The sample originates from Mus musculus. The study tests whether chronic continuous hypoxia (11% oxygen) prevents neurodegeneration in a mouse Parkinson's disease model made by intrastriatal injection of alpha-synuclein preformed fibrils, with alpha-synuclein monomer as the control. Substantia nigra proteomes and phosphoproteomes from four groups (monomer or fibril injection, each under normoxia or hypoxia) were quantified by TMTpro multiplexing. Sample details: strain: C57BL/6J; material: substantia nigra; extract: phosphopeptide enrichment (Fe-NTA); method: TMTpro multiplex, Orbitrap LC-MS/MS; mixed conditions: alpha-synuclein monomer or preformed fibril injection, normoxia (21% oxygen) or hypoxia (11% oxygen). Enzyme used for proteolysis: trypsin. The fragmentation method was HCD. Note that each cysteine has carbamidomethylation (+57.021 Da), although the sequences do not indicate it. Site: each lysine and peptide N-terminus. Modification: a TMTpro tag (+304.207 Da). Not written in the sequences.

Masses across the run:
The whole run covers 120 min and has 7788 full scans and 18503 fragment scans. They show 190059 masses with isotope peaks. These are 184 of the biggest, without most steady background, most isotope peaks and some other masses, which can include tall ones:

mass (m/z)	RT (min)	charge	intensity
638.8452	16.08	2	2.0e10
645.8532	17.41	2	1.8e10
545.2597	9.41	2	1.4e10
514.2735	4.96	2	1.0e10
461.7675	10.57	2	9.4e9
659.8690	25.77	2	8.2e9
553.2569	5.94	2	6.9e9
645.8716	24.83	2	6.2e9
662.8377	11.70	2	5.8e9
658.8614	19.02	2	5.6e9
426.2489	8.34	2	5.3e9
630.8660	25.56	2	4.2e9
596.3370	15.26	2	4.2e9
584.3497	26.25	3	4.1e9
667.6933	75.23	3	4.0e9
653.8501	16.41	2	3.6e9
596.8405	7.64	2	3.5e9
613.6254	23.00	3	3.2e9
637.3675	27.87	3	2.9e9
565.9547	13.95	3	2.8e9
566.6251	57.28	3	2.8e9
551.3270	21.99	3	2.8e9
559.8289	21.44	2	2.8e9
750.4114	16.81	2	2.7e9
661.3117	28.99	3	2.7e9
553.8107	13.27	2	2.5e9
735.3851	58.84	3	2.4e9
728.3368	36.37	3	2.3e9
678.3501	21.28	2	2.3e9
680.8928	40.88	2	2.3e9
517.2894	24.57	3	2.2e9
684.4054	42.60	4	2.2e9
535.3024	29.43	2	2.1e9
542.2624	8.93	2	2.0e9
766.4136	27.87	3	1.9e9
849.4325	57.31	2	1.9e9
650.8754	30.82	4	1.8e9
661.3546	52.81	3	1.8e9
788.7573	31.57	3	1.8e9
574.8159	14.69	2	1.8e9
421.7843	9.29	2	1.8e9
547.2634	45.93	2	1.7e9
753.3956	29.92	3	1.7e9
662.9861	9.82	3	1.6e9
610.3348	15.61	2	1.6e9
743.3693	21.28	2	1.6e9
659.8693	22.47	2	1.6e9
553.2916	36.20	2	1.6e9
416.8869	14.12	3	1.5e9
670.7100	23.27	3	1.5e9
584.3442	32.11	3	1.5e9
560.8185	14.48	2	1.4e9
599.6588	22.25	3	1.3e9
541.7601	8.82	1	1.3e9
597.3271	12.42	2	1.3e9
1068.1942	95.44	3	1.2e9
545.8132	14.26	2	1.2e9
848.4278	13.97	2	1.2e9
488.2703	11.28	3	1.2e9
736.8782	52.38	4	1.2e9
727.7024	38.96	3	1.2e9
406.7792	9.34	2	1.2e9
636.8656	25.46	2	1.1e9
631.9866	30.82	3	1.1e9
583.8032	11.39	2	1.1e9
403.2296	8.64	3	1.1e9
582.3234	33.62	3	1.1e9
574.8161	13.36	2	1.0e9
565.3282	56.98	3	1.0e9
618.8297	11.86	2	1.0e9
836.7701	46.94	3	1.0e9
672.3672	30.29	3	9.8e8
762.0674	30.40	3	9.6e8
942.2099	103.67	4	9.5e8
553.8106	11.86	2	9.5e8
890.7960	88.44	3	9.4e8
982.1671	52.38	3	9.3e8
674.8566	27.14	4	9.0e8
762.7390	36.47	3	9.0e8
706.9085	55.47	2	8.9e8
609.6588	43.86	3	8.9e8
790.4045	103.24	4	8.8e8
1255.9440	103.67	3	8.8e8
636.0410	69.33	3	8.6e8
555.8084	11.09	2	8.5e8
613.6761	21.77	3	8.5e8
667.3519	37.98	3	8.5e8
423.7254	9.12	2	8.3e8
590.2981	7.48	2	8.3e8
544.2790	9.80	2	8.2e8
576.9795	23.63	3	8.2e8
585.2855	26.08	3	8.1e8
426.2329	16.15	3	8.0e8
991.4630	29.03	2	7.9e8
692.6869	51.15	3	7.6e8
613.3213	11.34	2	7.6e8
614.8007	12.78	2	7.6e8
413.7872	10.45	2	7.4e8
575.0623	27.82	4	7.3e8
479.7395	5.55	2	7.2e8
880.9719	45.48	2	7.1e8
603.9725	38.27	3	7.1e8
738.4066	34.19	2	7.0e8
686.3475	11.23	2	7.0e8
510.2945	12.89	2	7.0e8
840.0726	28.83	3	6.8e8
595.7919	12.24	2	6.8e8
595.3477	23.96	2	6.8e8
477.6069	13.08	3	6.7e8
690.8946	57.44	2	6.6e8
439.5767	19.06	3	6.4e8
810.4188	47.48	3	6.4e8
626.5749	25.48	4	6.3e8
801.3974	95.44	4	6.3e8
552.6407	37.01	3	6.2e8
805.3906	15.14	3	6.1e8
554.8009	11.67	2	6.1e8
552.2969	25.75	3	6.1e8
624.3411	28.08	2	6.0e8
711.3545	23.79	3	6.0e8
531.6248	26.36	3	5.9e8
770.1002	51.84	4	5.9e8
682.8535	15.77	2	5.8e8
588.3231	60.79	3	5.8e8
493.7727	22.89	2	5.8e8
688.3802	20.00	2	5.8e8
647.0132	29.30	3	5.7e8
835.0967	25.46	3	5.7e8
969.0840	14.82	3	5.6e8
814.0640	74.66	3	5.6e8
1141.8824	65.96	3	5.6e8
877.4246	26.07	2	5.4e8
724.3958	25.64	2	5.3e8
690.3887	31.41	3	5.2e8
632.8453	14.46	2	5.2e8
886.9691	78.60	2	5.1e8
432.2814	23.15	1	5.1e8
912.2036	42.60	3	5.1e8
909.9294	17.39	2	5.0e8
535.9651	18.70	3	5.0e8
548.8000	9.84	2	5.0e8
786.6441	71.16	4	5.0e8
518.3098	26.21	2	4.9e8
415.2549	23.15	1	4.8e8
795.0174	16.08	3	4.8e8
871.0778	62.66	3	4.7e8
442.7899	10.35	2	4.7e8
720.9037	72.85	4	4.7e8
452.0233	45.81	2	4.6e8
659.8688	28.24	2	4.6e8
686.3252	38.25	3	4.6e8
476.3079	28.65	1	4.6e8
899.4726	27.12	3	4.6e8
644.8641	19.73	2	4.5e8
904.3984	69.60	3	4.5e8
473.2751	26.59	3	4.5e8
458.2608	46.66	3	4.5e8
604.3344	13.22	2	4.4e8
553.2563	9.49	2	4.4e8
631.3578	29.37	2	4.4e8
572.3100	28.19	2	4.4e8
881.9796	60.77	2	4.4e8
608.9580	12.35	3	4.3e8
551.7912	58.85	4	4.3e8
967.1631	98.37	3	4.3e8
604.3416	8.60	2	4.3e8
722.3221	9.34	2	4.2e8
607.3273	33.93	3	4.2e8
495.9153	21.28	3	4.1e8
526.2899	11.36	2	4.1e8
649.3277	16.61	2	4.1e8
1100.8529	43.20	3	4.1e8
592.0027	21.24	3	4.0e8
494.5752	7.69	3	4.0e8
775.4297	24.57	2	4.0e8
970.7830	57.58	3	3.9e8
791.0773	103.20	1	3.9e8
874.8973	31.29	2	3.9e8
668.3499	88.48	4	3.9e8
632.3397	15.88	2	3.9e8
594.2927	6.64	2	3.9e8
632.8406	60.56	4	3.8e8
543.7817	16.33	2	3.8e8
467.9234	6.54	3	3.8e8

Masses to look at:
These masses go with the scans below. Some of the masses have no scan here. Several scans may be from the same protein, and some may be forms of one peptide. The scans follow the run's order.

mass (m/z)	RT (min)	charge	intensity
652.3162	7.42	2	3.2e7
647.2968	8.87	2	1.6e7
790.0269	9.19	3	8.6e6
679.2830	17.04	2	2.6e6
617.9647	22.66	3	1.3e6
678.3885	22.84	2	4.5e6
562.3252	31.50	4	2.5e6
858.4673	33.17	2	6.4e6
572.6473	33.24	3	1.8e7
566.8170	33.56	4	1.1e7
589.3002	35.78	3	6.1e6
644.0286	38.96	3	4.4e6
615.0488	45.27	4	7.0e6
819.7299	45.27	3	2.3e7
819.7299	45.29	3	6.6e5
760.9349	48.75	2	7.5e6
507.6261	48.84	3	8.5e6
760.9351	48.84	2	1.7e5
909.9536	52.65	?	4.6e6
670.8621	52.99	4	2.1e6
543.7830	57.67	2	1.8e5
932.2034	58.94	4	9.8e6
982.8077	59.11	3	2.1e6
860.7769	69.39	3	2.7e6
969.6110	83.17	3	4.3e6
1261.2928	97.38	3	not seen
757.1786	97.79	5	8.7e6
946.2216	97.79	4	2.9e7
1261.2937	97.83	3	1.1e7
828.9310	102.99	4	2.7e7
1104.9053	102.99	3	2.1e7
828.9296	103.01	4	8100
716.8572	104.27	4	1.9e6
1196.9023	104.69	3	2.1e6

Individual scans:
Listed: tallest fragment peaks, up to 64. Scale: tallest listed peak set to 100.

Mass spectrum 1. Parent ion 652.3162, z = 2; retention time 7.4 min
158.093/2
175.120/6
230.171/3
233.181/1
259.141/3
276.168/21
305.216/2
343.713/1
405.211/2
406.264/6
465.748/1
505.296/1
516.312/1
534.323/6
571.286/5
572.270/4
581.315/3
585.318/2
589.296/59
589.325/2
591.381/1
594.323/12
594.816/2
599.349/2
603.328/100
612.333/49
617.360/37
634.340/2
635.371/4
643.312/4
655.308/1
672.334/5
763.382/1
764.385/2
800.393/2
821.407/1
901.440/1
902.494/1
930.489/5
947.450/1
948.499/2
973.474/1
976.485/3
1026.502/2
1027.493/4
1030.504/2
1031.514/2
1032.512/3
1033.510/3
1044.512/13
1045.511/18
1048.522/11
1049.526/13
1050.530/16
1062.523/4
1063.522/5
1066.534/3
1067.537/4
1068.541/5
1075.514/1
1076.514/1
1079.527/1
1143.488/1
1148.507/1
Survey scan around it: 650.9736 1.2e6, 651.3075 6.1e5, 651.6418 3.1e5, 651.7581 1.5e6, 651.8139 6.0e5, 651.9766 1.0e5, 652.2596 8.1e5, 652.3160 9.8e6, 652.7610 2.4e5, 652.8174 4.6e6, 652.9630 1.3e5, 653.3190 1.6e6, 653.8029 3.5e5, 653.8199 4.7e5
Labelled peaks:
158.09	y1-NH3
175.12	y1
259.14	y2-NH3
276.17	y2
305.22	whole tag
405.21	y3
406.26	b1
516.31	b2-H2O
534.32	b2
571.29	y5-H2O
572.27	y5-NH3
589.30	y5
603.33	prec-H3PO4++
617.36	b3-H3PO4
643.31	prec-H2O++
672.33	y6-H3PO4
800.39	y7-H3PO4
930.49	b6-H3PO4
Match: TQT(+79.97)PSETR
Confidence: very high, 98%

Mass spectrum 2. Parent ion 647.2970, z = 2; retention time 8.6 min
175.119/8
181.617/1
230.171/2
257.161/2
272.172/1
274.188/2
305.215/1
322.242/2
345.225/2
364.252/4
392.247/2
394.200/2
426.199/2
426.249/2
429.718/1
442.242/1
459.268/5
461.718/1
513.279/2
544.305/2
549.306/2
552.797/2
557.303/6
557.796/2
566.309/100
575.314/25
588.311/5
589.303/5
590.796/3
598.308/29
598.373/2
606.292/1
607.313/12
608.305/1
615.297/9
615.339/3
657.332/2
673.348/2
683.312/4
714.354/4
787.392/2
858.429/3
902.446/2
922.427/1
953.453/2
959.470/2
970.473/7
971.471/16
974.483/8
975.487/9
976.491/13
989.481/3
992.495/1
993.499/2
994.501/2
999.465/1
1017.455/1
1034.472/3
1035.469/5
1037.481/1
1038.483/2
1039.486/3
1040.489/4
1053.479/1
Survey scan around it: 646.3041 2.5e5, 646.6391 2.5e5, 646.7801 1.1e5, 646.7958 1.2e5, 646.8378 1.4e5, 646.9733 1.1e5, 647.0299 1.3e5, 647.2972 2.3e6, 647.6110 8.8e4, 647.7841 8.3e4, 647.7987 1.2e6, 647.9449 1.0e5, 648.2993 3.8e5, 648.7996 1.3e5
Labelled peaks:
175.12	y1
257.16	y2-NH3
274.19	y2
305.22	whole tag
345.23	y3
364.25	a1
392.25	b1
442.24	y4-NH3
459.27	y4
588.31	y5
598.31	prec-H3PO4++
608.31	b3-H3PO4
615.30	prec-CH4SO++
657.33	y6-H3PO4
922.43	b6-H3PO4
Match: SM(+15.99)S(+79.97)ENAVR
Confidence: high, 95%

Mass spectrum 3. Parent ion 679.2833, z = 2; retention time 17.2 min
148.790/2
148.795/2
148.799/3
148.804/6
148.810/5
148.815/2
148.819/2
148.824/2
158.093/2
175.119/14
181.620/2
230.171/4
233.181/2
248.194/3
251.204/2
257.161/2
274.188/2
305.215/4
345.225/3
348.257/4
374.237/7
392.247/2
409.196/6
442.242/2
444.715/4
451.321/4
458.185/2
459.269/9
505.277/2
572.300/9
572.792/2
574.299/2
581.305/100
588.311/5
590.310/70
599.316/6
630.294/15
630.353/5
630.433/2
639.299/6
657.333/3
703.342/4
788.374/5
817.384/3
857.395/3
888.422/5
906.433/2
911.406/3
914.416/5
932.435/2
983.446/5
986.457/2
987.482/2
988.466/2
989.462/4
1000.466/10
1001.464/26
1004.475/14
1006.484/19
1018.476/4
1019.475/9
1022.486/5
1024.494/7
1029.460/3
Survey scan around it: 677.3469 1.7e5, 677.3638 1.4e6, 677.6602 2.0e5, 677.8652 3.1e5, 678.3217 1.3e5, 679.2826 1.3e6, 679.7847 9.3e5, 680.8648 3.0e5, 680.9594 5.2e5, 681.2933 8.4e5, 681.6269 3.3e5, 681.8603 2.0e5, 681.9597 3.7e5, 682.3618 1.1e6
Relative to scan 2, this peptide measures about 63.97 Da heavier. Shared peaks include scan 2's y1, y2, y3, y4 and y5.
Labelled peaks:
158.09	y1-NH3
175.12	y1
257.16	y2-NH3
274.19	y2
305.22	whole tag
345.23	y3
442.24	y4-NH3
459.27	y4
505.28	b2-H3PO4
588.31	y5
630.29	prec-H3PO4++
657.33	y6-H3PO4
788.37	y7-H3PO4
Match: S(+79.97)MS(+79.97)ENAVR
Confidence: high, 90%

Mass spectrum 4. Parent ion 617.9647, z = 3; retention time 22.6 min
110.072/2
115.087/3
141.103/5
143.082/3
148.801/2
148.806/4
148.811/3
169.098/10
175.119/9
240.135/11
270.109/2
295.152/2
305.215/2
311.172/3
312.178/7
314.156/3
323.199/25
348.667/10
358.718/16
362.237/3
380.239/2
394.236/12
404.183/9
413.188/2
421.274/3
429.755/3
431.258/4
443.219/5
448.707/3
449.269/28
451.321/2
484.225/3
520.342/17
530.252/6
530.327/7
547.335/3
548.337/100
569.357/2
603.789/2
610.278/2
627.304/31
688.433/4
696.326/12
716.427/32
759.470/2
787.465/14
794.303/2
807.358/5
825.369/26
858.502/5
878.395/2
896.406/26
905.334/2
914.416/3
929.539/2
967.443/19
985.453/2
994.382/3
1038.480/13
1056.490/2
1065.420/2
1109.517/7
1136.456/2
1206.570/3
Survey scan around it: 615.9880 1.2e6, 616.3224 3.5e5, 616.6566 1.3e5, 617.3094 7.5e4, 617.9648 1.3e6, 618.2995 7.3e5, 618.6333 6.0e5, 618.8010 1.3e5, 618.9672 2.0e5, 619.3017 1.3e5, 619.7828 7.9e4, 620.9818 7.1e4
Labelled peaks:
110.07	Imm-H
115.09	int(AA-CO)
141.10	int(PA-CO)
143.08	int(AA)
169.10	int(PA)
175.12	y1
240.14	int(PAA)
295.15	y2-NH3
305.22	whole tag
311.17	int(PAAA)
312.18	y2
314.16	y5++
348.67	y6-H3PO4++
362.24	b1
413.19	y7-H3PO4++
421.27	a2
431.26	b2-H2O
443.22	y3
448.71	y8-H3PO4++
449.27	b2
484.23	y9-H3PO4++
520.34	a3
530.25	y4
530.33	b3-H2O
548.34	b3
603.79	y12-H3PO4++
610.28	y5-NH3
627.30	y5
688.43	a5
696.33	y6-H3PO4
716.43	b5
759.47	a6
787.47	b6
794.30	y6
825.37	y7-H3PO4
858.50	b7
896.41	y8-H3PO4
905.33	y7-H2O
929.54	b8
967.44	y9-H3PO4
994.38	y8
1038.48	y10-H3PO4
1065.42	y9
1109.52	y11-H3PO4
1136.46	y10
1206.57	y12-H3PO4
Match: GSVPAAAAES(+79.97)PSMHR
Confidence: very high, 99%

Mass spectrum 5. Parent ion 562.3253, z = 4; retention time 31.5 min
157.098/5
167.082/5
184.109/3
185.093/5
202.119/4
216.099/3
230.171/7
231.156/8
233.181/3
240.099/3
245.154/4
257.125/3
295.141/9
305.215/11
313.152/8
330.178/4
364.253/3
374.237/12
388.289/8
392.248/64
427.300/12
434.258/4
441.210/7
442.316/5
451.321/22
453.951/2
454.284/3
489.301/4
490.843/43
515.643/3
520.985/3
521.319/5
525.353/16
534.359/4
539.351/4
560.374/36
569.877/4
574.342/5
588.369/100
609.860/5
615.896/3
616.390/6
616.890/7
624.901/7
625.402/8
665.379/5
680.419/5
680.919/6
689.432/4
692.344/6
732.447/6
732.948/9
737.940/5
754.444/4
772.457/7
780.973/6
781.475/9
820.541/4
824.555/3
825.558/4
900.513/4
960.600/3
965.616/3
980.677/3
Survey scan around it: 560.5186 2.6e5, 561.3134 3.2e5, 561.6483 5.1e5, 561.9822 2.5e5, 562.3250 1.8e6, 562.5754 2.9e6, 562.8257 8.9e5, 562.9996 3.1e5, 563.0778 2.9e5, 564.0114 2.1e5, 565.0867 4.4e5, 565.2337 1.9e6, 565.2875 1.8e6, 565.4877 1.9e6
Labelled peaks:
157.10	int(PS-CO)
167.08	int(PS-H2O)
185.09	int(PS)
216.10	int(SQ)
257.13	int(QQ)
295.14	int(PSQ-H2O)
305.22	whole tag
313.15	int(PSQ)
364.25	a1
392.25	b1
441.21	int(PSQQ)
442.32	y2++
451.32	y1
489.30	b2
490.84	y3++
525.35	y4-H3PO4++
560.37	a3
574.34	y4++
588.37	b3
609.86	y5++
624.90	y6-H3PO4++
625.40	y6-H3PO4++ isotope
665.38	y6-NH3++
732.45	y8-H3PO4++
732.95	y8-H3PO4++ isotope
754.44	b5-H2O
772.46	b5
780.97	y9-H3PO4++
781.48	y9-H3PO4++ isotope
900.51	b6
980.68	y3
Match: SPVPSQQAS(+79.97)PKK
Confidence: very high, 99%

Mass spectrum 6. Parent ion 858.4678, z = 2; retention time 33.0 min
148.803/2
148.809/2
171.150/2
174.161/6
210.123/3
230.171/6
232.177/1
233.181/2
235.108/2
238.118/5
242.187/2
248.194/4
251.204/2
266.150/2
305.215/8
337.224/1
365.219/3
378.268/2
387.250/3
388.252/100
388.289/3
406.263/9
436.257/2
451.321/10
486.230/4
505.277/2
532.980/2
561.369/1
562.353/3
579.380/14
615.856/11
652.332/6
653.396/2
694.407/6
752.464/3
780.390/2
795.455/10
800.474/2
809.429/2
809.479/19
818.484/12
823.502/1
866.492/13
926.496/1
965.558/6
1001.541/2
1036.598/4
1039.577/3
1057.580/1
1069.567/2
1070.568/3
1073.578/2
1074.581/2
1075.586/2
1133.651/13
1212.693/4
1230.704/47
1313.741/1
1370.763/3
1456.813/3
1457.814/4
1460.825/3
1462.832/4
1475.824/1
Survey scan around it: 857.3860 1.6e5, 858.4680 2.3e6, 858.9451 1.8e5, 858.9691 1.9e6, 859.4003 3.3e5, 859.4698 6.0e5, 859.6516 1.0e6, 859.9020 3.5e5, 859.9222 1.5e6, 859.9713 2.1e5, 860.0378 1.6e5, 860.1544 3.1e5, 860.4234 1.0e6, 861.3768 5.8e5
Labelled peaks:
266.15	int(PPA)
305.22	whole tag
365.22	int(PPAV)
436.26	int(PPAVA)
451.32	y1
486.23	b1
561.37	y2-H2O
562.35	y2-NH3
579.38	y2
615.86	y9++
653.40	b4-H3PO4
694.41	y3
752.46	b5-H3PO4
795.46	y4
809.48	prec-H3PO4++
823.50	b6-H3PO4
866.49	y5
965.56	y6
1036.60	y7
1039.58	b8-H3PO4
1133.65	y8
1212.69	y9-H2O
1230.70	y9
Match: T(+79.97)PPAVATDQK
Confidence: very high, 99%

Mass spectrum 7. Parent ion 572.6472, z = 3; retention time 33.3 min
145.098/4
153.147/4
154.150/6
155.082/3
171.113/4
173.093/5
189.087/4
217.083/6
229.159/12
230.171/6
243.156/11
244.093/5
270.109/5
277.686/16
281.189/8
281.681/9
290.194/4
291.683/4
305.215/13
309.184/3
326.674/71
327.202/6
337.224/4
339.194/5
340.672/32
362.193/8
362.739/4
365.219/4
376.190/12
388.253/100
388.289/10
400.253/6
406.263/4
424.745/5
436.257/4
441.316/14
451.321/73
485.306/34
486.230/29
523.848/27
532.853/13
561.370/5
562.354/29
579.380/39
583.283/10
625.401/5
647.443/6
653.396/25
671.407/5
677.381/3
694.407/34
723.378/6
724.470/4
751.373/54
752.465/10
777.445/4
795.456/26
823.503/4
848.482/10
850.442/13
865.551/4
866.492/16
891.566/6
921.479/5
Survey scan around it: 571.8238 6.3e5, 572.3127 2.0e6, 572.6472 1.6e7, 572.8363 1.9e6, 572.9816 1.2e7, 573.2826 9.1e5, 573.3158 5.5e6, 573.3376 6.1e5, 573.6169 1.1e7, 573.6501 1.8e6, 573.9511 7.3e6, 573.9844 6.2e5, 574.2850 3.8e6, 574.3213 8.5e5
Same neutral mass as scan 6, at another charge and at about the same time. Shared peaks include that scan's b1, y1, y2, y3, y4 and y5.
Labelled peaks:
145.10	int(AT-CO)
155.08	int(AT-H2O)
171.11	int(AV)
173.09	int(AT)
189.09	int(TD-CO)
217.08	int(TD)
244.09	int(DQ)
281.68	y2-NH3++
290.19	y2++
305.22	whole tag
339.19	y3-NH3++
365.22	int(PPAV)
424.75	y5-H2O++
436.26	int(PPAVA)
451.32	y1
485.31	b2-H3PO4
486.23	b1
561.37	y2-H2O
562.35	y2-NH3
579.38	y2
583.28	b2
653.40	b4-H3PO4
677.38	y3-NH3
694.41	y3
723.38	a4
751.37	b4
752.47	b5-H3PO4
777.45	y4-H2O
795.46	y4
823.50	b6-H3PO4
848.48	y5-H2O
850.44	b5
866.49	y5
921.48	b6
Match: T(+79.97)PPAVATDQK
Confidence: very high, 99%

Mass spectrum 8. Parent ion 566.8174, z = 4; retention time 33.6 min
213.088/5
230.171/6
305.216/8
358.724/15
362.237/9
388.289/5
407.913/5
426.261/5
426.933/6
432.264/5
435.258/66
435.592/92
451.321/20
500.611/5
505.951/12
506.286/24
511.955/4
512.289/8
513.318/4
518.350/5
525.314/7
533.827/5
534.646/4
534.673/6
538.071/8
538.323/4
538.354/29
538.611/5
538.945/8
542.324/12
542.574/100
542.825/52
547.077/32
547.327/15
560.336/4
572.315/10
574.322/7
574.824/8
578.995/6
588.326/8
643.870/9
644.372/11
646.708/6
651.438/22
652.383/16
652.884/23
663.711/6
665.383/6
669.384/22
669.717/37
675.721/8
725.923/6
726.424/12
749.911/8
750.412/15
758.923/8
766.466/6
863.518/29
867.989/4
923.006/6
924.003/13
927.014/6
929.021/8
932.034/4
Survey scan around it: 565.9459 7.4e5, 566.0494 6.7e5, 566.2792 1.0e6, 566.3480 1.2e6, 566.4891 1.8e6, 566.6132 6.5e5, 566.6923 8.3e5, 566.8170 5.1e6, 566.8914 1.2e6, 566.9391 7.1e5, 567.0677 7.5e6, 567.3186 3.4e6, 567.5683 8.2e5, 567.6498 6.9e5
Labelled peaks:
305.22	whole tag
358.72	b4++
362.24	b1
432.26	y5++
451.32	y1
525.31	b7-NH3++
533.83	b7++
538.35	y2
538.61	b12+++
538.95	b12+++ isotope
542.32	prec-H3PO4++++
560.34	b3
651.44	y3
652.38	b10-H3PO4++
652.88	b10-H3PO4++ isotope
725.92	y11-H3PO4++
766.47	y4
863.52	y5
Match: GPTRPPRPGT(+79.97)PDLSK
Confidence: very high, 99%

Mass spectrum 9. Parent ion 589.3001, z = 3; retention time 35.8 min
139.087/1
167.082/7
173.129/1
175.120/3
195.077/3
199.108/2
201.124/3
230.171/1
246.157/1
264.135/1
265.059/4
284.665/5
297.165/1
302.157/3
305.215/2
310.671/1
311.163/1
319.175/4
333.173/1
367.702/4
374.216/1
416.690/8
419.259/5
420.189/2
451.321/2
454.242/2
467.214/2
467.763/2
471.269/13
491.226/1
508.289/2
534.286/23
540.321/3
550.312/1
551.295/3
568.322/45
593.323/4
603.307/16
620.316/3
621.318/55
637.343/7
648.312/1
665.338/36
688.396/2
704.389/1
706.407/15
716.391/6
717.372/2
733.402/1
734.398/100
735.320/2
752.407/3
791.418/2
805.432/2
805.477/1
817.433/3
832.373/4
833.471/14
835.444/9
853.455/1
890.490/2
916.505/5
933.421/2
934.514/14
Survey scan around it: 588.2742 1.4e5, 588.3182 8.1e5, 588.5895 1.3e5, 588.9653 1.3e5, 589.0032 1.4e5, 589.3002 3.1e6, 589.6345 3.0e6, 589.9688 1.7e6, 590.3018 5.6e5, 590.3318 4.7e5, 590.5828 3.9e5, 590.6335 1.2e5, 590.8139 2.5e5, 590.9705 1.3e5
Labelled peaks:
173.13	int(SI-CO)
175.12	y1
199.11	int(TP)
201.12	int(SI)
246.16	y2
265.06	int(PS(+79.97))
284.67	y5++
305.22	whole tag
319.18	y6-H3PO4++
367.70	y7-H3PO4++
374.22	y3
416.69	y7++
419.26	b1
454.24	y4-NH3
467.21	y8++
467.76	y9-H3PO4++
471.27	y4
534.29	b2
551.30	y5-NH3
568.32	y5
593.32	a3
603.31	b3-H2O
621.32	b3
637.34	y6-H3PO4
706.41	a4
716.39	b4-H2O
717.37	b4-NH3
734.40	b4
735.32	y6
805.48	a5
832.37	y7
833.47	b5
835.44	y8-H3PO4
916.51	b6-H2O
933.42	y8
934.51	b6
Match: NDSIVTPS(+79.97)PPQAR
Confidence: very high, 99%

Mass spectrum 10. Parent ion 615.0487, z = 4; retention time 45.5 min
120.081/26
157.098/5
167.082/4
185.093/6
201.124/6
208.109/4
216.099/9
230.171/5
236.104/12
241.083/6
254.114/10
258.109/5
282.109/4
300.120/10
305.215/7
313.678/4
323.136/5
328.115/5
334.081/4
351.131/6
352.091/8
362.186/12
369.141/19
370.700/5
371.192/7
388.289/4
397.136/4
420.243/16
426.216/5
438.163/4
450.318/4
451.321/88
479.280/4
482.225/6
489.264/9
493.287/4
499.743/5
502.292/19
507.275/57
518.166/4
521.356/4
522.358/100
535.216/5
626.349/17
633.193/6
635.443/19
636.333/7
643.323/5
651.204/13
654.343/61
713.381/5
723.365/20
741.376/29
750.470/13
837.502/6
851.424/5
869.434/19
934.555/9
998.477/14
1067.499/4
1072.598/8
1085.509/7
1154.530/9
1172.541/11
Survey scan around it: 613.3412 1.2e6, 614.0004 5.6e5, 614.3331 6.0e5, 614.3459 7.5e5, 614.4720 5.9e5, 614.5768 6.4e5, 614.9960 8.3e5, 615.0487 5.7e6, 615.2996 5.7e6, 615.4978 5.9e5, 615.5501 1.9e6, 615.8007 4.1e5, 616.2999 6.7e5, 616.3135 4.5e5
Labelled peaks:
120.08	Imm-F
157.10	int(SP-CO)
167.08	int(SP-H2O)
185.09	int(SP)
216.10	int(SQ)
258.11	int(QE)
282.11	int(PSD-H2O)
300.12	int(PSD)
305.22	whole tag
334.08	int(PSS(+79.97)-H2O)
352.09	int(PSS(+79.97))
420.24	b1
451.32	y1
479.28	a2
489.26	b2-H2O
502.29	y7-H3PO4++
507.28	b2
522.36	y2
626.35	a3
635.44	y3
636.33	b3-H2O
643.32	y9++
651.20	int(PSS(+79.97)PSD)
654.34	b3
713.38	a4
723.37	b4-H2O
741.38	b4
750.47	y4
837.50	y5
851.42	b5-H2O
869.43	b5
934.56	y6
998.48	b6
1067.50	b7-H2O
1085.51	b7
1154.53	b8-H2O
1172.54	b8
Match: DSFSQESSPSS(+79.97)PSDLAK
Confidence: high, 95%

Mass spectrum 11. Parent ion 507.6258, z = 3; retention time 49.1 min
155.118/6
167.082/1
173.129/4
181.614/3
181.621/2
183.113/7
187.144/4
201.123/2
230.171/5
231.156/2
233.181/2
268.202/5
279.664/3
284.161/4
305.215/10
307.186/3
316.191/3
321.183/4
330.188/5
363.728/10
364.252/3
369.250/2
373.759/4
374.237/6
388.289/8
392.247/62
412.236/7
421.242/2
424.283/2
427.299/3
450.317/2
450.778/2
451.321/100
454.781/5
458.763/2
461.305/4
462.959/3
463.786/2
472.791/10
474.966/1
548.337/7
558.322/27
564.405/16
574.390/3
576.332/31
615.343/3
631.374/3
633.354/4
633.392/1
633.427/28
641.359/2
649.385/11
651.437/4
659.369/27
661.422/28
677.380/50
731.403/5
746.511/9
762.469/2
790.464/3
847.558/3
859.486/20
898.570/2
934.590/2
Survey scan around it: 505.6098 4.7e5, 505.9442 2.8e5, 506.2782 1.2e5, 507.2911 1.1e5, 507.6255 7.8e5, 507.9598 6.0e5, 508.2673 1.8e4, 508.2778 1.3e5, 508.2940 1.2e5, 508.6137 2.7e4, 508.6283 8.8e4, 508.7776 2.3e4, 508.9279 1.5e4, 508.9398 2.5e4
Labelled peaks:
305.22	whole tag
364.25	a1
373.76	y4-H3PO4++
392.25	b1
424.28	y5-H3PO4++
451.32	y1
461.31	a2
474.97	prec-H3PO4+++
548.34	a3
558.32	b3-H2O
564.41	y2
576.33	b3
633.43	y3-H3PO4
649.39	a4
659.37	b4-H2O
677.38	b4
731.40	y3
746.51	y4-H3PO4
762.47	a5
790.46	b5
847.56	y5-H3PO4
859.49	b6-H3PO4
934.59	y6-H3PO4
Match: SPSTIS(+79.97)LK
Confidence: very high, 99%

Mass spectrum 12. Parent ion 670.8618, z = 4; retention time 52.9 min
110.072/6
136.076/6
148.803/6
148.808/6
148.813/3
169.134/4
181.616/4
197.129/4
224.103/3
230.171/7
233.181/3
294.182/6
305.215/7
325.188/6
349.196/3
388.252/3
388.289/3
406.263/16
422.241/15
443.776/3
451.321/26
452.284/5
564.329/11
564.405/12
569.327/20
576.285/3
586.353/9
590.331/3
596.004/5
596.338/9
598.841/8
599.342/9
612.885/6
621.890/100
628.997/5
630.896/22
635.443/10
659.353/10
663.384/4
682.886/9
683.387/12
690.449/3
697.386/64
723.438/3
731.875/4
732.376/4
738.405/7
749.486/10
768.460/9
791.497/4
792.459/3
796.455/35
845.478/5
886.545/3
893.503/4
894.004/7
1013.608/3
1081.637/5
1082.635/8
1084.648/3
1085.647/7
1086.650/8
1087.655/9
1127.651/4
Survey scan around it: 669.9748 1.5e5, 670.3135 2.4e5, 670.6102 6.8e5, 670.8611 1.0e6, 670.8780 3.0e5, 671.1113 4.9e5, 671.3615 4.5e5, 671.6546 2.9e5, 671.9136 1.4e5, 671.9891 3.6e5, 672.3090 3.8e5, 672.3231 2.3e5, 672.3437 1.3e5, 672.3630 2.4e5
Labelled peaks:
110.07	Imm-H
136.08	Imm-Y
169.13	int(VP-CO)
197.13	int(VP)
294.18	int(VPP)
305.22	whole tag
325.19	int(QVP)
406.26	b1
422.24	int(QVPP)
443.78	y5++
451.32	y1
564.33	y8++
564.41	y2
569.33	b2
590.33	int(PPVQPA)
598.84	y9-H3PO4++
599.34	y9-H3PO4++ isotope
635.44	y3
682.89	y11-H3PO4++
683.39	y11-H3PO4++ isotope
697.39	b3
731.88	y11++
732.38	y11++ isotope
749.49	y4
768.46	a4
796.46	b4
886.55	y5
893.50	b5
1127.65	y8
Match: TYQVPPVQPAS(+79.97)PGSHNALK isolated at M+1
Confidence: very high, 99%

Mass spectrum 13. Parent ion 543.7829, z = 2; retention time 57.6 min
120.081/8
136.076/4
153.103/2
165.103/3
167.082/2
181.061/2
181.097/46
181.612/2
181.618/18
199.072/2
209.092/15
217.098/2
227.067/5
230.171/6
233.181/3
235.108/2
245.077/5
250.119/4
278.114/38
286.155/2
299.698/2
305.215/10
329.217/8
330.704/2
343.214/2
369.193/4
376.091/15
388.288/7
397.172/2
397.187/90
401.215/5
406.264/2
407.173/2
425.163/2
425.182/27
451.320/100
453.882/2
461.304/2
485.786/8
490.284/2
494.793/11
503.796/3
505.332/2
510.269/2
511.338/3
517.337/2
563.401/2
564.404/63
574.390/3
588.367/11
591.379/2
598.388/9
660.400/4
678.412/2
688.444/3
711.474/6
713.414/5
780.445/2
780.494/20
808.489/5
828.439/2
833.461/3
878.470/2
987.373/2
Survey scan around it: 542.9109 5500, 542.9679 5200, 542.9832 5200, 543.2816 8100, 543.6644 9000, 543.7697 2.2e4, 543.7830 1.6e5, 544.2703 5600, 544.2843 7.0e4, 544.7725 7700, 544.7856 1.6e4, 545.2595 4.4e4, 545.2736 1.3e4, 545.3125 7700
Labelled peaks: none made
Match: not identified

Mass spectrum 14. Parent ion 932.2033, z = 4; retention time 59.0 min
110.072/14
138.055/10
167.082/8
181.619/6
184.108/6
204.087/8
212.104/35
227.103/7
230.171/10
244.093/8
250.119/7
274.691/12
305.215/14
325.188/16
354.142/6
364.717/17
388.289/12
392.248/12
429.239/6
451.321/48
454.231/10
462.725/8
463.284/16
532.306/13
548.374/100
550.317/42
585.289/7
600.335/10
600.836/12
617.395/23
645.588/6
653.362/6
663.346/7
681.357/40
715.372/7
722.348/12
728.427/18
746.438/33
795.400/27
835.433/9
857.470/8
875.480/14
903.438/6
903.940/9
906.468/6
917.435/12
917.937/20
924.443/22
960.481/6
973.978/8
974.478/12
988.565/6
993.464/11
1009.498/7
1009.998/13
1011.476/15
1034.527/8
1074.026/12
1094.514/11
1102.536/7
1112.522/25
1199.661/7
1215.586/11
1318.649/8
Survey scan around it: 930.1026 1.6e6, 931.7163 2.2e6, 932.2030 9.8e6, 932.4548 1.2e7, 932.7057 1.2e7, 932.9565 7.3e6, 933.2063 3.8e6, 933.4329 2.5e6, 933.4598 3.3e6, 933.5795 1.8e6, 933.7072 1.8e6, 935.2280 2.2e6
Labelled peaks:
110.07	Imm-H
184.11	int(PN-CO)
212.10	int(PN)
227.10	int(PE)
244.09	int(NE)
274.69	y2++
305.22	whole tag
325.19	int(PNL)
354.14	int(TDH)
392.25	b1
451.32	y1
454.23	int(EPNL)
463.28	b2
532.31	b3-H2O
548.37	y2
550.32	b3
585.29	int(PTGITD)
600.34	y8-H3PO4++
600.84	y8-H3PO4++ isotope
617.40	y3-H3PO4
653.36	a4
663.35	b4-H2O
681.36	b4
715.37	y3
746.44	y4-H3PO4
795.40	b5
875.48	y5-H3PO4
917.44	b15++
917.94	b15++ isotope
924.44	b6
973.98	b16++
974.48	b16++ isotope
988.57	y6-H3PO4
993.46	b7-H2O
1009.50	b17++
1010.00	b17++ isotope
1011.48	b7
1094.51	b8-H2O
1112.52	b8
1199.66	y8-H3PO4
Match: SASMNESTPTGITDHIAQGPEPNLEES(+79.97)PK
Confidence: very high, 99%

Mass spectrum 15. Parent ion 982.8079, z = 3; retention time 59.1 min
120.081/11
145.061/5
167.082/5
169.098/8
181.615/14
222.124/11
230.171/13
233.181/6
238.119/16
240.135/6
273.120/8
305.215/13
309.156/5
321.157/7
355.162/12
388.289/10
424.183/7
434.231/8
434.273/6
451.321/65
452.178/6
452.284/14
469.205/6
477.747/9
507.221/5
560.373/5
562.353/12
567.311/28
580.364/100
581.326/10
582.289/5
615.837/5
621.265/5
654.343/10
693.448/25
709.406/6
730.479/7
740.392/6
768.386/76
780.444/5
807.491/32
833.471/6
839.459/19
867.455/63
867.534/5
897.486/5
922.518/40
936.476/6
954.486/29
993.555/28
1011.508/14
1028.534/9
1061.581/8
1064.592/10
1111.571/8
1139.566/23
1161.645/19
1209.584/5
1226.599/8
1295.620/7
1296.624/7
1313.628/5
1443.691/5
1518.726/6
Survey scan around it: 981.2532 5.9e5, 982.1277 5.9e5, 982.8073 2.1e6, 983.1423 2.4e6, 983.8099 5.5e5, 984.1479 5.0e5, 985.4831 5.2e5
Labelled peaks:
120.08	Imm-F
145.06	int(SG)
169.10	int(PA)
240.14	int(PAA)
273.12	int(SGQ)
305.22	whole tag
355.16	int(PAAD)
451.32	y1
452.28	b1
469.21	int(PAADN)
562.35	y2-H2O
567.31	b2
580.36	y2
581.33	y8++
582.29	int(PAADNI)
615.84	y9-H3PO4++
654.34	b3
693.45	y3
740.39	a4
768.39	b4
807.49	y4
839.46	a5
867.46	b5
922.52	y5
936.48	b6-H2O
954.49	b6
993.56	y6
1011.51	b7
1064.59	y7
1111.57	a8
1139.57	b8
1161.65	y8
1226.60	b9
1295.62	b10-H2O
1296.62	b10-H2O isotope
1313.63	b10
Match: FDSNVSGQSSFGTS(+79.97)PAADNIEK
Confidence: high, 95%

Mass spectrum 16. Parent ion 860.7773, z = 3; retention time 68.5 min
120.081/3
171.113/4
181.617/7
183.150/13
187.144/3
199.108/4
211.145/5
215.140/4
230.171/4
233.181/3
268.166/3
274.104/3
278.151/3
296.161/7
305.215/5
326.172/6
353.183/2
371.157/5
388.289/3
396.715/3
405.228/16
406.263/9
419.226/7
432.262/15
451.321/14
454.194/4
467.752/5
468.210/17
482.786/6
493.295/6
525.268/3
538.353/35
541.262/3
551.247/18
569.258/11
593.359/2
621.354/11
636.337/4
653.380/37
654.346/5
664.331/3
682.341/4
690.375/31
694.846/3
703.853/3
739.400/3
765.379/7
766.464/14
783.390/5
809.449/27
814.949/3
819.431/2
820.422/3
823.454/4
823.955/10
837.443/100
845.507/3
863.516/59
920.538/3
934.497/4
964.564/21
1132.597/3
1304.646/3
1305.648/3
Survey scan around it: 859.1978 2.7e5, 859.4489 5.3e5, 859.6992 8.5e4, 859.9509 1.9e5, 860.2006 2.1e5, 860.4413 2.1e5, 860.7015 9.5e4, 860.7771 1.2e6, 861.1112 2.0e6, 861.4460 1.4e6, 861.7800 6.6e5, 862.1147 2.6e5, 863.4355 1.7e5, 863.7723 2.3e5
Labelled peaks:
120.08	Imm-F
171.11	int(PT-CO)
183.15	int(PL-CO)
187.14	int(TI-CO)
199.11	int(PT)
211.15	int(PL)
215.14	int(TI)
274.10	int(TGD)
278.15	int(PPT-H2O)
296.16	int(PPT)
305.22	whole tag
326.17	int(PLD)
353.18	int(PPTG)
371.16	int(PTGD)
406.26	b1
432.26	y5++
451.32	y1
468.21	int(PPTGD)
482.79	y6++
493.30	b2
538.35	y2
569.26	int(PPTGDT)
593.36	a3
621.35	b3
653.38	y3
690.38	b4-H3PO4
766.46	y4
823.45	y13++
837.44	b5-H3PO4
845.51	y5-H2O
863.52	y5
934.50	b6-H3PO4
964.56	y6
1132.60	b8-H3PO4
1304.65	b10-H3PO4
1305.65	b10-H3PO4 isotope
Match: TSQS(+79.97)FPPTGDTITPLDSK
Confidence: very high, 99%

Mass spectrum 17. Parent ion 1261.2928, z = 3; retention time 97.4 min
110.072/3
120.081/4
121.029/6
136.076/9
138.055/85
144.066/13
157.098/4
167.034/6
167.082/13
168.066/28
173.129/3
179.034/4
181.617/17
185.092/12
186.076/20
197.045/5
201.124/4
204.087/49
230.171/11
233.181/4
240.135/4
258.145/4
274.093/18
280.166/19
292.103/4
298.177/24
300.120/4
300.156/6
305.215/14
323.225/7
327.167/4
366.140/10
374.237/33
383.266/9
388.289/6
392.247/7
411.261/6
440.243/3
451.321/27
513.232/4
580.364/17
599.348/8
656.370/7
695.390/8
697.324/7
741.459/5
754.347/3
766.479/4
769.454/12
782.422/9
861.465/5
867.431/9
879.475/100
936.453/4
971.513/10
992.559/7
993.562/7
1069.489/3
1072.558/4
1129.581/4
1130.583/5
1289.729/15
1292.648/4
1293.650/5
Labelled peaks:
136.08	Imm-Y
240.14	int(GLS-H2O)
258.15	int(GLS)
280.17	int(IPS-H2O)
298.18	int(IPS)
300.12	int(PSD)
300.16	int(LGE)
305.22	whole tag
411.26	int(IPSL)
440.24	y5++
451.32	y1
580.36	y2
599.35	b3-H3PO4
656.37	b4-H3PO4
695.39	y3
697.32	b3
754.35	b4
769.45	b5-H3PO4
782.42	y4
861.47	y5-H2O
867.43	b5
879.48	y5
936.45	b6-H2O
971.51	b7-H3PO4
992.56	y6
993.56	y6 isotope
1069.49	b7
1072.56	b8-H3PO4
1129.58	b9-H3PO4
1130.58	b9-H3PO4 isotope
1289.73	y9
1292.65	b10-H3PO4
1293.65	b10-H3PO4 isotope
Match: S(+79.97)PQGLSDTGYSSDGISGSLGEIPSLIPSDEK
Confidence: high, 90%

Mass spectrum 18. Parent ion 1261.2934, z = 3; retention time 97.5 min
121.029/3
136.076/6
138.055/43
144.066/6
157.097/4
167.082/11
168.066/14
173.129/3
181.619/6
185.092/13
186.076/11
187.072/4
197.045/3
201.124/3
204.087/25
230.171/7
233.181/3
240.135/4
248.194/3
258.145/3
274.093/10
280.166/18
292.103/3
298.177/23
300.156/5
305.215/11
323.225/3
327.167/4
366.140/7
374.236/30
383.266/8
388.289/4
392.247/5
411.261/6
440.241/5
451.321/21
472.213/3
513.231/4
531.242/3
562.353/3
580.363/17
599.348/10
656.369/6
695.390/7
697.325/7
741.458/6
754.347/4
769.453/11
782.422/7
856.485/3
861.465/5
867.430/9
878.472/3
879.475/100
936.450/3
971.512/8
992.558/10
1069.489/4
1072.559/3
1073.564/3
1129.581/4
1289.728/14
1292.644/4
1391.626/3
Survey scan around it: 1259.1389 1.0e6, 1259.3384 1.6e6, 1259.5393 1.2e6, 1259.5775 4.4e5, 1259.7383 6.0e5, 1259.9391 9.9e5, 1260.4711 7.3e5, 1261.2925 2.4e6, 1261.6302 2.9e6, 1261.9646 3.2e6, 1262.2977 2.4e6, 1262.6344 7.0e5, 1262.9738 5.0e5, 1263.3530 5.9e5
The same precursor as scan 17 and at about the same time. The peaks in common include that scan's y1, y2, y3, y4, y5, y5++, y6 and y9.
Labelled peaks:
136.08	Imm-Y
157.10	int(PS-CO)
167.08	int(PS-H2O)
173.13	int(LS-CO)
185.09	int(PS)
187.07	int(GE)
201.12	int(LS)
240.14	int(GLS-H2O)
258.15	int(GLS)
280.17	int(IPS-H2O)
298.18	int(IPS)
300.16	int(LGE)
305.22	whole tag
411.26	int(IPSL)
440.24	y5++
451.32	y1
472.21	b1
562.35	y2-H2O
580.36	y2
599.35	b3-H3PO4
656.37	b4-H3PO4
695.39	y3
697.33	b3
754.35	b4
769.45	b5-H3PO4
782.42	y4
856.49	b6-H3PO4
861.47	y5-H2O
867.43	b5
879.48	y5
936.45	b6-H2O
971.51	b7-H3PO4
992.56	y6
1069.49	b7
1072.56	b8-H3PO4
1073.56	b8-H3PO4 isotope
1129.58	b9-H3PO4
1289.73	y9
1292.64	b10-H3PO4
Match: S(+79.97)PQGLSDTGYSSDGISGSLGEIPSLIPSDEK
Confidence: very high, 99%

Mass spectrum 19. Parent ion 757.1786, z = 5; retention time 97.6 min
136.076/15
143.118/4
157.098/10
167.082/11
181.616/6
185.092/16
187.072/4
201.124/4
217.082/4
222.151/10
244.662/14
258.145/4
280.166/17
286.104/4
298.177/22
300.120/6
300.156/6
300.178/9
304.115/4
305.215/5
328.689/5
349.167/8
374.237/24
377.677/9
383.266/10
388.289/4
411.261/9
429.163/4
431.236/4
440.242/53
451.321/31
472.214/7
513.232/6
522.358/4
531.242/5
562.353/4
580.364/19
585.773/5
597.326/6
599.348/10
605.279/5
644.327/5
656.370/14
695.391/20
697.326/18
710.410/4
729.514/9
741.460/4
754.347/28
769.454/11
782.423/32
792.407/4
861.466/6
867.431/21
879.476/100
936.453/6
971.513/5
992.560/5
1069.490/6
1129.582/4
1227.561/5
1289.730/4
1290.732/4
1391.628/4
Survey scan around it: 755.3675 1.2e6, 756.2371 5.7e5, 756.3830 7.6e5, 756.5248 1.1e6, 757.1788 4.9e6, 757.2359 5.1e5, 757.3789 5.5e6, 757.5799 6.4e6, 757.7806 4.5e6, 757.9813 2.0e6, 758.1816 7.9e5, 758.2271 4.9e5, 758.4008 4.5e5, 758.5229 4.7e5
Same neutral mass as scan 17, in a different charge state and at about the same time. The peaks in common include that scan's y1, y2, y3, y4, y5, y5++, y6 and y9.
Labelled peaks:
136.08	Imm-Y
157.10	int(PS-CO)
167.08	int(PS-H2O)
185.09	int(PS)
187.07	int(GE)
201.12	int(LS)
217.08	int(DT)
258.15	int(GLS)
280.17	int(IPS-H2O)
286.10	int(SDT-H2O)
298.18	int(IPS)
300.12	int(PSD)
300.16	int(LGE)
304.12	int(SDT)
305.22	whole tag
411.26	int(IPSL)
429.16	int(PSDE)
431.24	y5-H2O++
440.24	y5++
451.32	y1
472.21	b1
562.35	y2-H2O
580.36	y2
599.35	b3-H3PO4
656.37	b4-H3PO4
695.39	y3
697.33	b3
754.35	b4
769.45	b5-H3PO4
782.42	y4
861.47	y5-H2O
867.43	b5
879.48	y5
936.45	b6-H2O
971.51	b7-H3PO4
992.56	y6
1069.49	b7
1129.58	b9-H3PO4
1227.56	b9
1289.73	y9
1290.73	y9 isotope
Match: S(+79.97)PQGLSDTGYSSDGISGSLGEIPSLIPSDEK
Confidence: high, 90%

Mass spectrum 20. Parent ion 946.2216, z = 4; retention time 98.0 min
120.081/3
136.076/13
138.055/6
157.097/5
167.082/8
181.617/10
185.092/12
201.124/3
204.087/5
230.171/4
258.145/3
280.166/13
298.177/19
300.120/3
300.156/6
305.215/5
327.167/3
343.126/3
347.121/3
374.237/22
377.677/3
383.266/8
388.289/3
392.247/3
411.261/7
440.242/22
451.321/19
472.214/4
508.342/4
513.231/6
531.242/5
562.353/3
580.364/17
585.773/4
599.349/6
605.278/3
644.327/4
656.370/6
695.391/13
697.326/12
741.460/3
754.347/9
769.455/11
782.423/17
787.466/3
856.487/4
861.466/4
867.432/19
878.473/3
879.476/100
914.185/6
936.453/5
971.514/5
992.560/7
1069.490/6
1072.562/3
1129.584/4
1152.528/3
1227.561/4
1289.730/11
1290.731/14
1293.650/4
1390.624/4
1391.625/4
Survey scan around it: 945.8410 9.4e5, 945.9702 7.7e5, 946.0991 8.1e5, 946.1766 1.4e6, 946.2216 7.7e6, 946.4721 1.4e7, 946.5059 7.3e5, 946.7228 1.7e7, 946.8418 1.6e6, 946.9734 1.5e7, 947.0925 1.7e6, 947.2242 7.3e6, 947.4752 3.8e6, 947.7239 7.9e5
Same neutral mass as scan 19, at another charge and at about the same time. Shared peaks include scan 19's y1, y2, y3, y4, y5, y5++, y6 and y9.
Labelled peaks:
136.08	Imm-Y
157.10	int(PS-CO)
167.08	int(PS-H2O)
185.09	int(PS)
201.12	int(LS)
258.15	int(GLS)
280.17	int(IPS-H2O)
298.18	int(IPS)
300.12	int(PSD)
300.16	int(LGE)
305.22	whole tag
347.12	int(SSDG)
411.26	int(IPSL)
440.24	y5++
451.32	y1
472.21	b1
562.35	y2-H2O
580.36	y2
599.35	b3-H3PO4
656.37	b4-H3PO4
695.39	y3
697.33	b3
754.35	b4
769.46	b5-H3PO4
782.42	y4
856.49	b6-H3PO4
861.47	y5-H2O
867.43	b5
879.48	y5
936.45	b6-H2O
971.51	b7-H3PO4
992.56	y6
1069.49	b7
1072.56	b8-H3PO4
1129.58	b9-H3PO4
1152.53	b8-H2O
1227.56	b9
1289.73	y9
1290.73	y9 isotope
1390.62	b10
1391.63	b10 isotope
Match: S(+79.97)PQGLSDTGYSSDGISGSLGEIPSLIPSDEK
Confidence: very high, 99%

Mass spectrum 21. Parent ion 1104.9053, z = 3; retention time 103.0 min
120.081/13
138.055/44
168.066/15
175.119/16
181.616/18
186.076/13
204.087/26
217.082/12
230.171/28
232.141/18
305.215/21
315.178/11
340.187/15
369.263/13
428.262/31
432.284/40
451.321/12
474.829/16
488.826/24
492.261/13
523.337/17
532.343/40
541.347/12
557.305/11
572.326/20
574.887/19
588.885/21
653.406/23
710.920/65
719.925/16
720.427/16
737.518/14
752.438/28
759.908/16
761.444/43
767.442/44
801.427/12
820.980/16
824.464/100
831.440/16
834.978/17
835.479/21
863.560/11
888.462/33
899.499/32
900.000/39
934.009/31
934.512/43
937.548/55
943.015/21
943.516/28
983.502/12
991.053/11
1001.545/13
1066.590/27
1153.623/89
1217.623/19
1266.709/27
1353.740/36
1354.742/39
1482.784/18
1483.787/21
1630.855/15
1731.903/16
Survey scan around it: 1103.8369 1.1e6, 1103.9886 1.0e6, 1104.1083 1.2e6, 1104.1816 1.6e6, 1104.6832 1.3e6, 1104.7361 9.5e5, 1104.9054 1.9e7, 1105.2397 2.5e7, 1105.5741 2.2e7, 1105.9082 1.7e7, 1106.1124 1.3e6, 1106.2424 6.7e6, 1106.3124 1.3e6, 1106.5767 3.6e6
Labelled peaks:
120.08	Imm-F
175.12	y1
232.14	y2
305.22	whole tag
315.18	y3-CH4SO
340.19	int(PLE)
369.26	b1++
428.26	y4-CH4SO
432.28	b3-H3PO4++
488.83	b4-H3PO4++
492.26	y4
532.34	b5-H3PO4++
557.31	y5-CH4SO
572.33	b5-H2O++
588.89	b6-H3PO4++
653.41	b7-H3PO4++
710.92	b8-H3PO4++
737.52	b1
759.91	b8++
761.44	b9-H3PO4++
767.44	y7-CH4SO
801.43	b9-H2O++
824.46	y8-CH4SO
831.44	y7
834.98	b10-H3PO4++
835.48	b10-H3PO4++ isotope
863.56	b3-H3PO4
888.46	y8
899.50	b11-H3PO4++
900.00	b11-H3PO4++ isotope
937.55	y9-CH4SO
943.02	b12-H3PO4++
943.52	b12-H3PO4++ isotope
1001.55	y9
1066.59	y10-CH4SO
1153.62	y11-CH4SO
1217.62	y11
1266.71	y12-CH4SO
1353.74	y13-CH4SO
1354.74	y13-CH4SO isotope
1482.78	y14-CH4SO
1483.79	y14-CH4SO isotope
Match: KGS(+79.97)LSIEDTFESISELGPLELM(+15.99)GR
Confidence: very high, 99%

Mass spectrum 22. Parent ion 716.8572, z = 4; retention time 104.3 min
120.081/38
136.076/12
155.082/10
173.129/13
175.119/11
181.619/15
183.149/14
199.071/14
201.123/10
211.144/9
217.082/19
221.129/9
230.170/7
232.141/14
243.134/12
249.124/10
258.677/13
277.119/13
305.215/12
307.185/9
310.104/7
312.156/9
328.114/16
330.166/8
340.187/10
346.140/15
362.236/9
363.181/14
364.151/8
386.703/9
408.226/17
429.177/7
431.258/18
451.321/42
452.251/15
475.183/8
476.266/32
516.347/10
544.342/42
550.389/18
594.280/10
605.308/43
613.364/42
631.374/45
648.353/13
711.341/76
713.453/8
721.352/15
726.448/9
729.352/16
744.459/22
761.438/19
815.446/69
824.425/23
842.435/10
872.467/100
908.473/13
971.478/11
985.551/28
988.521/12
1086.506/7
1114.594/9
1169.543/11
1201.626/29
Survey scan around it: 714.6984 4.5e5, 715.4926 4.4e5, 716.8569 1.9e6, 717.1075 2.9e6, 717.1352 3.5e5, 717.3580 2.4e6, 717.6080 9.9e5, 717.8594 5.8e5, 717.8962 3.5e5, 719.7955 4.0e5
Labelled peaks:
120.08	Imm-F
155.08	int(GP)
173.13	int(LS-CO)
175.12	y1
183.15	int(PL-CO)
199.07	int(DT-H2O)
201.12	int(LS)
211.14	int(PL)
217.08	int(DT)
221.13	int(TF-CO)
232.14	y2
243.13	int(IE)
249.12	int(TF)
277.12	int(FE)
305.22	whole tag
312.16	int(SIE-H2O)
330.17	int(SIE)
340.19	int(PLE)
346.14	int(DTF-H2O)
362.24	b1
363.18	y3
364.15	int(DTF)
408.23	y7++
431.26	b2-H3PO4
476.27	y4
544.34	b3-H3PO4
605.31	y5
631.37	b4-H3PO4
711.34	b4-H2O
729.35	b4
744.46	b5-H3PO4
815.45	y7
824.43	b5-H2O
842.44	b5
872.47	y8
971.48	b6
985.55	y9
988.52	b7-H3PO4
1086.51	b7
1114.59	y10
1169.54	b8-H2O
1201.63	y11
Match: GS(+79.97)LSIEDTFESISELGPLELMGR
Confidence: very high, 99%

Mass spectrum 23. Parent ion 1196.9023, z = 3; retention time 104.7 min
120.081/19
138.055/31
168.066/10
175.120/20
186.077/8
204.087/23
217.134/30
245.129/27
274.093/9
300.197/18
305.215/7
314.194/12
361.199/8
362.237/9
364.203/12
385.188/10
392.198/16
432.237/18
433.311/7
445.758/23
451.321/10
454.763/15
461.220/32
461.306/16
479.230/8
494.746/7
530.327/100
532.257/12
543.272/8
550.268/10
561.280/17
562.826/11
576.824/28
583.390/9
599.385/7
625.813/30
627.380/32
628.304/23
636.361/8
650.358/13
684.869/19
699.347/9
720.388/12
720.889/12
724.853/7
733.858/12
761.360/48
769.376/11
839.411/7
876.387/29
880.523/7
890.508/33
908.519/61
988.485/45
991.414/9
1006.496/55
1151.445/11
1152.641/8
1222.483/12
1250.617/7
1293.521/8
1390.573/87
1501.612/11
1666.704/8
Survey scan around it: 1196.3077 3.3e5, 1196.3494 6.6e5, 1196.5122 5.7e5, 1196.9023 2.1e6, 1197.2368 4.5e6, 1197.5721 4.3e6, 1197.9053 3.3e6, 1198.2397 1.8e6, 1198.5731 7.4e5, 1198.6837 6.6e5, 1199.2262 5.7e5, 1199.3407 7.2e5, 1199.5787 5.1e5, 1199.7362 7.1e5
Labelled peaks:
120.08	Imm-F
175.12	y1
217.13	int(PF-CO)
245.13	int(PF)
305.22	whole tag
361.20	y2
362.24	b1
392.20	int(PFF)
432.24	y3
433.31	a2
461.31	b2
479.23	int(SPFF)
530.33	b3-H3PO4
543.27	y4-H2O
550.27	int(PFFSA)
561.28	y4
627.38	b4-H3PO4
628.30	b3
761.36	y6
876.39	y7
908.52	b7-H3PO4
988.49	b7-H2O
991.41	y8
1006.50	b7
1151.45	y9
1152.64	b9-H3PO4
1222.48	y10
1250.62	b9
1293.52	y11
1390.57	y12
1501.61	y13-NH3
Match: GVS(+79.97)PPPSPFFSAILAAFQPAACDDAEEAWR
Confidence: very high, 99%

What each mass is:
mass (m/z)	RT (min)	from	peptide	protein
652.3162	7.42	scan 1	TQT(+79.97)PSETR	Pclo
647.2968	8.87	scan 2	SM(+15.99)S(+79.97)ENAVR	Mff
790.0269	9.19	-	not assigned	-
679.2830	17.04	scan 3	S(+79.97)MS(+79.97)ENAVR	Mff
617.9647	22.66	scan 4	GSVPAAAAES(+79.97)PSMHR	Pclo
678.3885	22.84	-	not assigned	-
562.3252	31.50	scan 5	SPVPSQQAS(+79.97)PKK	Pclo
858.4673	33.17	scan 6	T(+79.97)PPAVATDQK	Pclo
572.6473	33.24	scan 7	T(+79.97)PPAVATDQK	Pclo
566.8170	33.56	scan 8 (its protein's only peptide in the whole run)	GPTRPPRPGT(+79.97)PDLSK	Wdr7 (rests on one peptide)
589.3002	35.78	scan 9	NDSIVTPS(+79.97)PPQAR	Mff
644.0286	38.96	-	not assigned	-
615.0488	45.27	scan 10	DSFSQESSPSS(+79.97)PSDLAK	Pclo
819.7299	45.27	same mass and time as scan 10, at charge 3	DSFSQESSPSS(+79.97)PSDLAK	Pclo
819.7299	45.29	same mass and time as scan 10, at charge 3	DSFSQESSPSS(+79.97)PSDLAK	Pclo
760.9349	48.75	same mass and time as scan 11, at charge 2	SPSTIS(+79.97)LK	Pclo
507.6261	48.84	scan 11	SPSTIS(+79.97)LK	Pclo
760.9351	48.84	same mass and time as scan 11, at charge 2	SPSTIS(+79.97)LK	Pclo
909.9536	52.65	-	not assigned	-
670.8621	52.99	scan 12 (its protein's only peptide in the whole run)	TYQVPPVQPAS(+79.97)PGSHNALK isolated at M+1	Wdr7 (rests on one peptide)
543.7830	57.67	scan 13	not assigned	-
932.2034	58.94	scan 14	SASMNESTPTGITDHIAQGPEPNLEES(+79.97)PK	Ociad1
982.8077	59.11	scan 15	FDSNVSGQSSFGTS(+79.97)PAADNIEK	Ociad1
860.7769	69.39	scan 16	TSQS(+79.97)FPPTGDTITPLDSK	Pclo
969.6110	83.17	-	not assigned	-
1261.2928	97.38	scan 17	S(+79.97)PQGLSDTGYSSDGISGSLGEIPSLIPSDEK	Pclo
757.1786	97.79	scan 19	S(+79.97)PQGLSDTGYSSDGISGSLGEIPSLIPSDEK	Pclo
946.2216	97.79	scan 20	S(+79.97)PQGLSDTGYSSDGISGSLGEIPSLIPSDEK	Pclo
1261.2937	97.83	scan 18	S(+79.97)PQGLSDTGYSSDGISGSLGEIPSLIPSDEK	Pclo
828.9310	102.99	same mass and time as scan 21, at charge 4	KGS(+79.97)LSIEDTFESISELGPLELM(+15.99)GR	Syt12
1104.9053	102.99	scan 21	KGS(+79.97)LSIEDTFESISELGPLELM(+15.99)GR	Syt12
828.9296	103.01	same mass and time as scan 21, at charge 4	KGS(+79.97)LSIEDTFESISELGPLELM(+15.99)GR	Syt12
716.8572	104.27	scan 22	GS(+79.97)LSIEDTFESISELGPLELMGR	Syt12
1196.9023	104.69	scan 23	GVS(+79.97)PPPSPFFSAILAAFQPAACDDAEEAWR	Fry

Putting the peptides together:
- Scans 1, 4, 5, 6, 7, 10, 11, 16, 17, 18, 19 and 20: 8 peptides of Protein piccolo (Pclo, Q9QYX7). These scans cover residues 66-80, 126-133, 617-628, 745-762, 1120-1129, 1292-1322, 1331-1347 and 1388-1395 of its 5068 residues.
- Scans 2, 3 and 9: 2 peptides of Mitochondrial fission factor (Mff, Q6PCP5). These scans cover residues 129-136 and 144-156 of its 291 residues.
- Scans 8 and 12: 2 peptides of WD repeat-containing protein 7 (Wdr7, Q920I9). These scans cover residues 917-931 and 1445-1463 of its 1489 residues.
- Scans 14 and 15: 2 peptides of OCIA domain-containing protein 1 (Ociad1, Q9CRD0). These scans cover residues 134-155 and 167-195 of its 247 residues.
- Scans 21 and 22: 2 peptides of Synaptotagmin-12 (Syt12, Q920N7). These scans cover residues 95-118 of its 421 residues.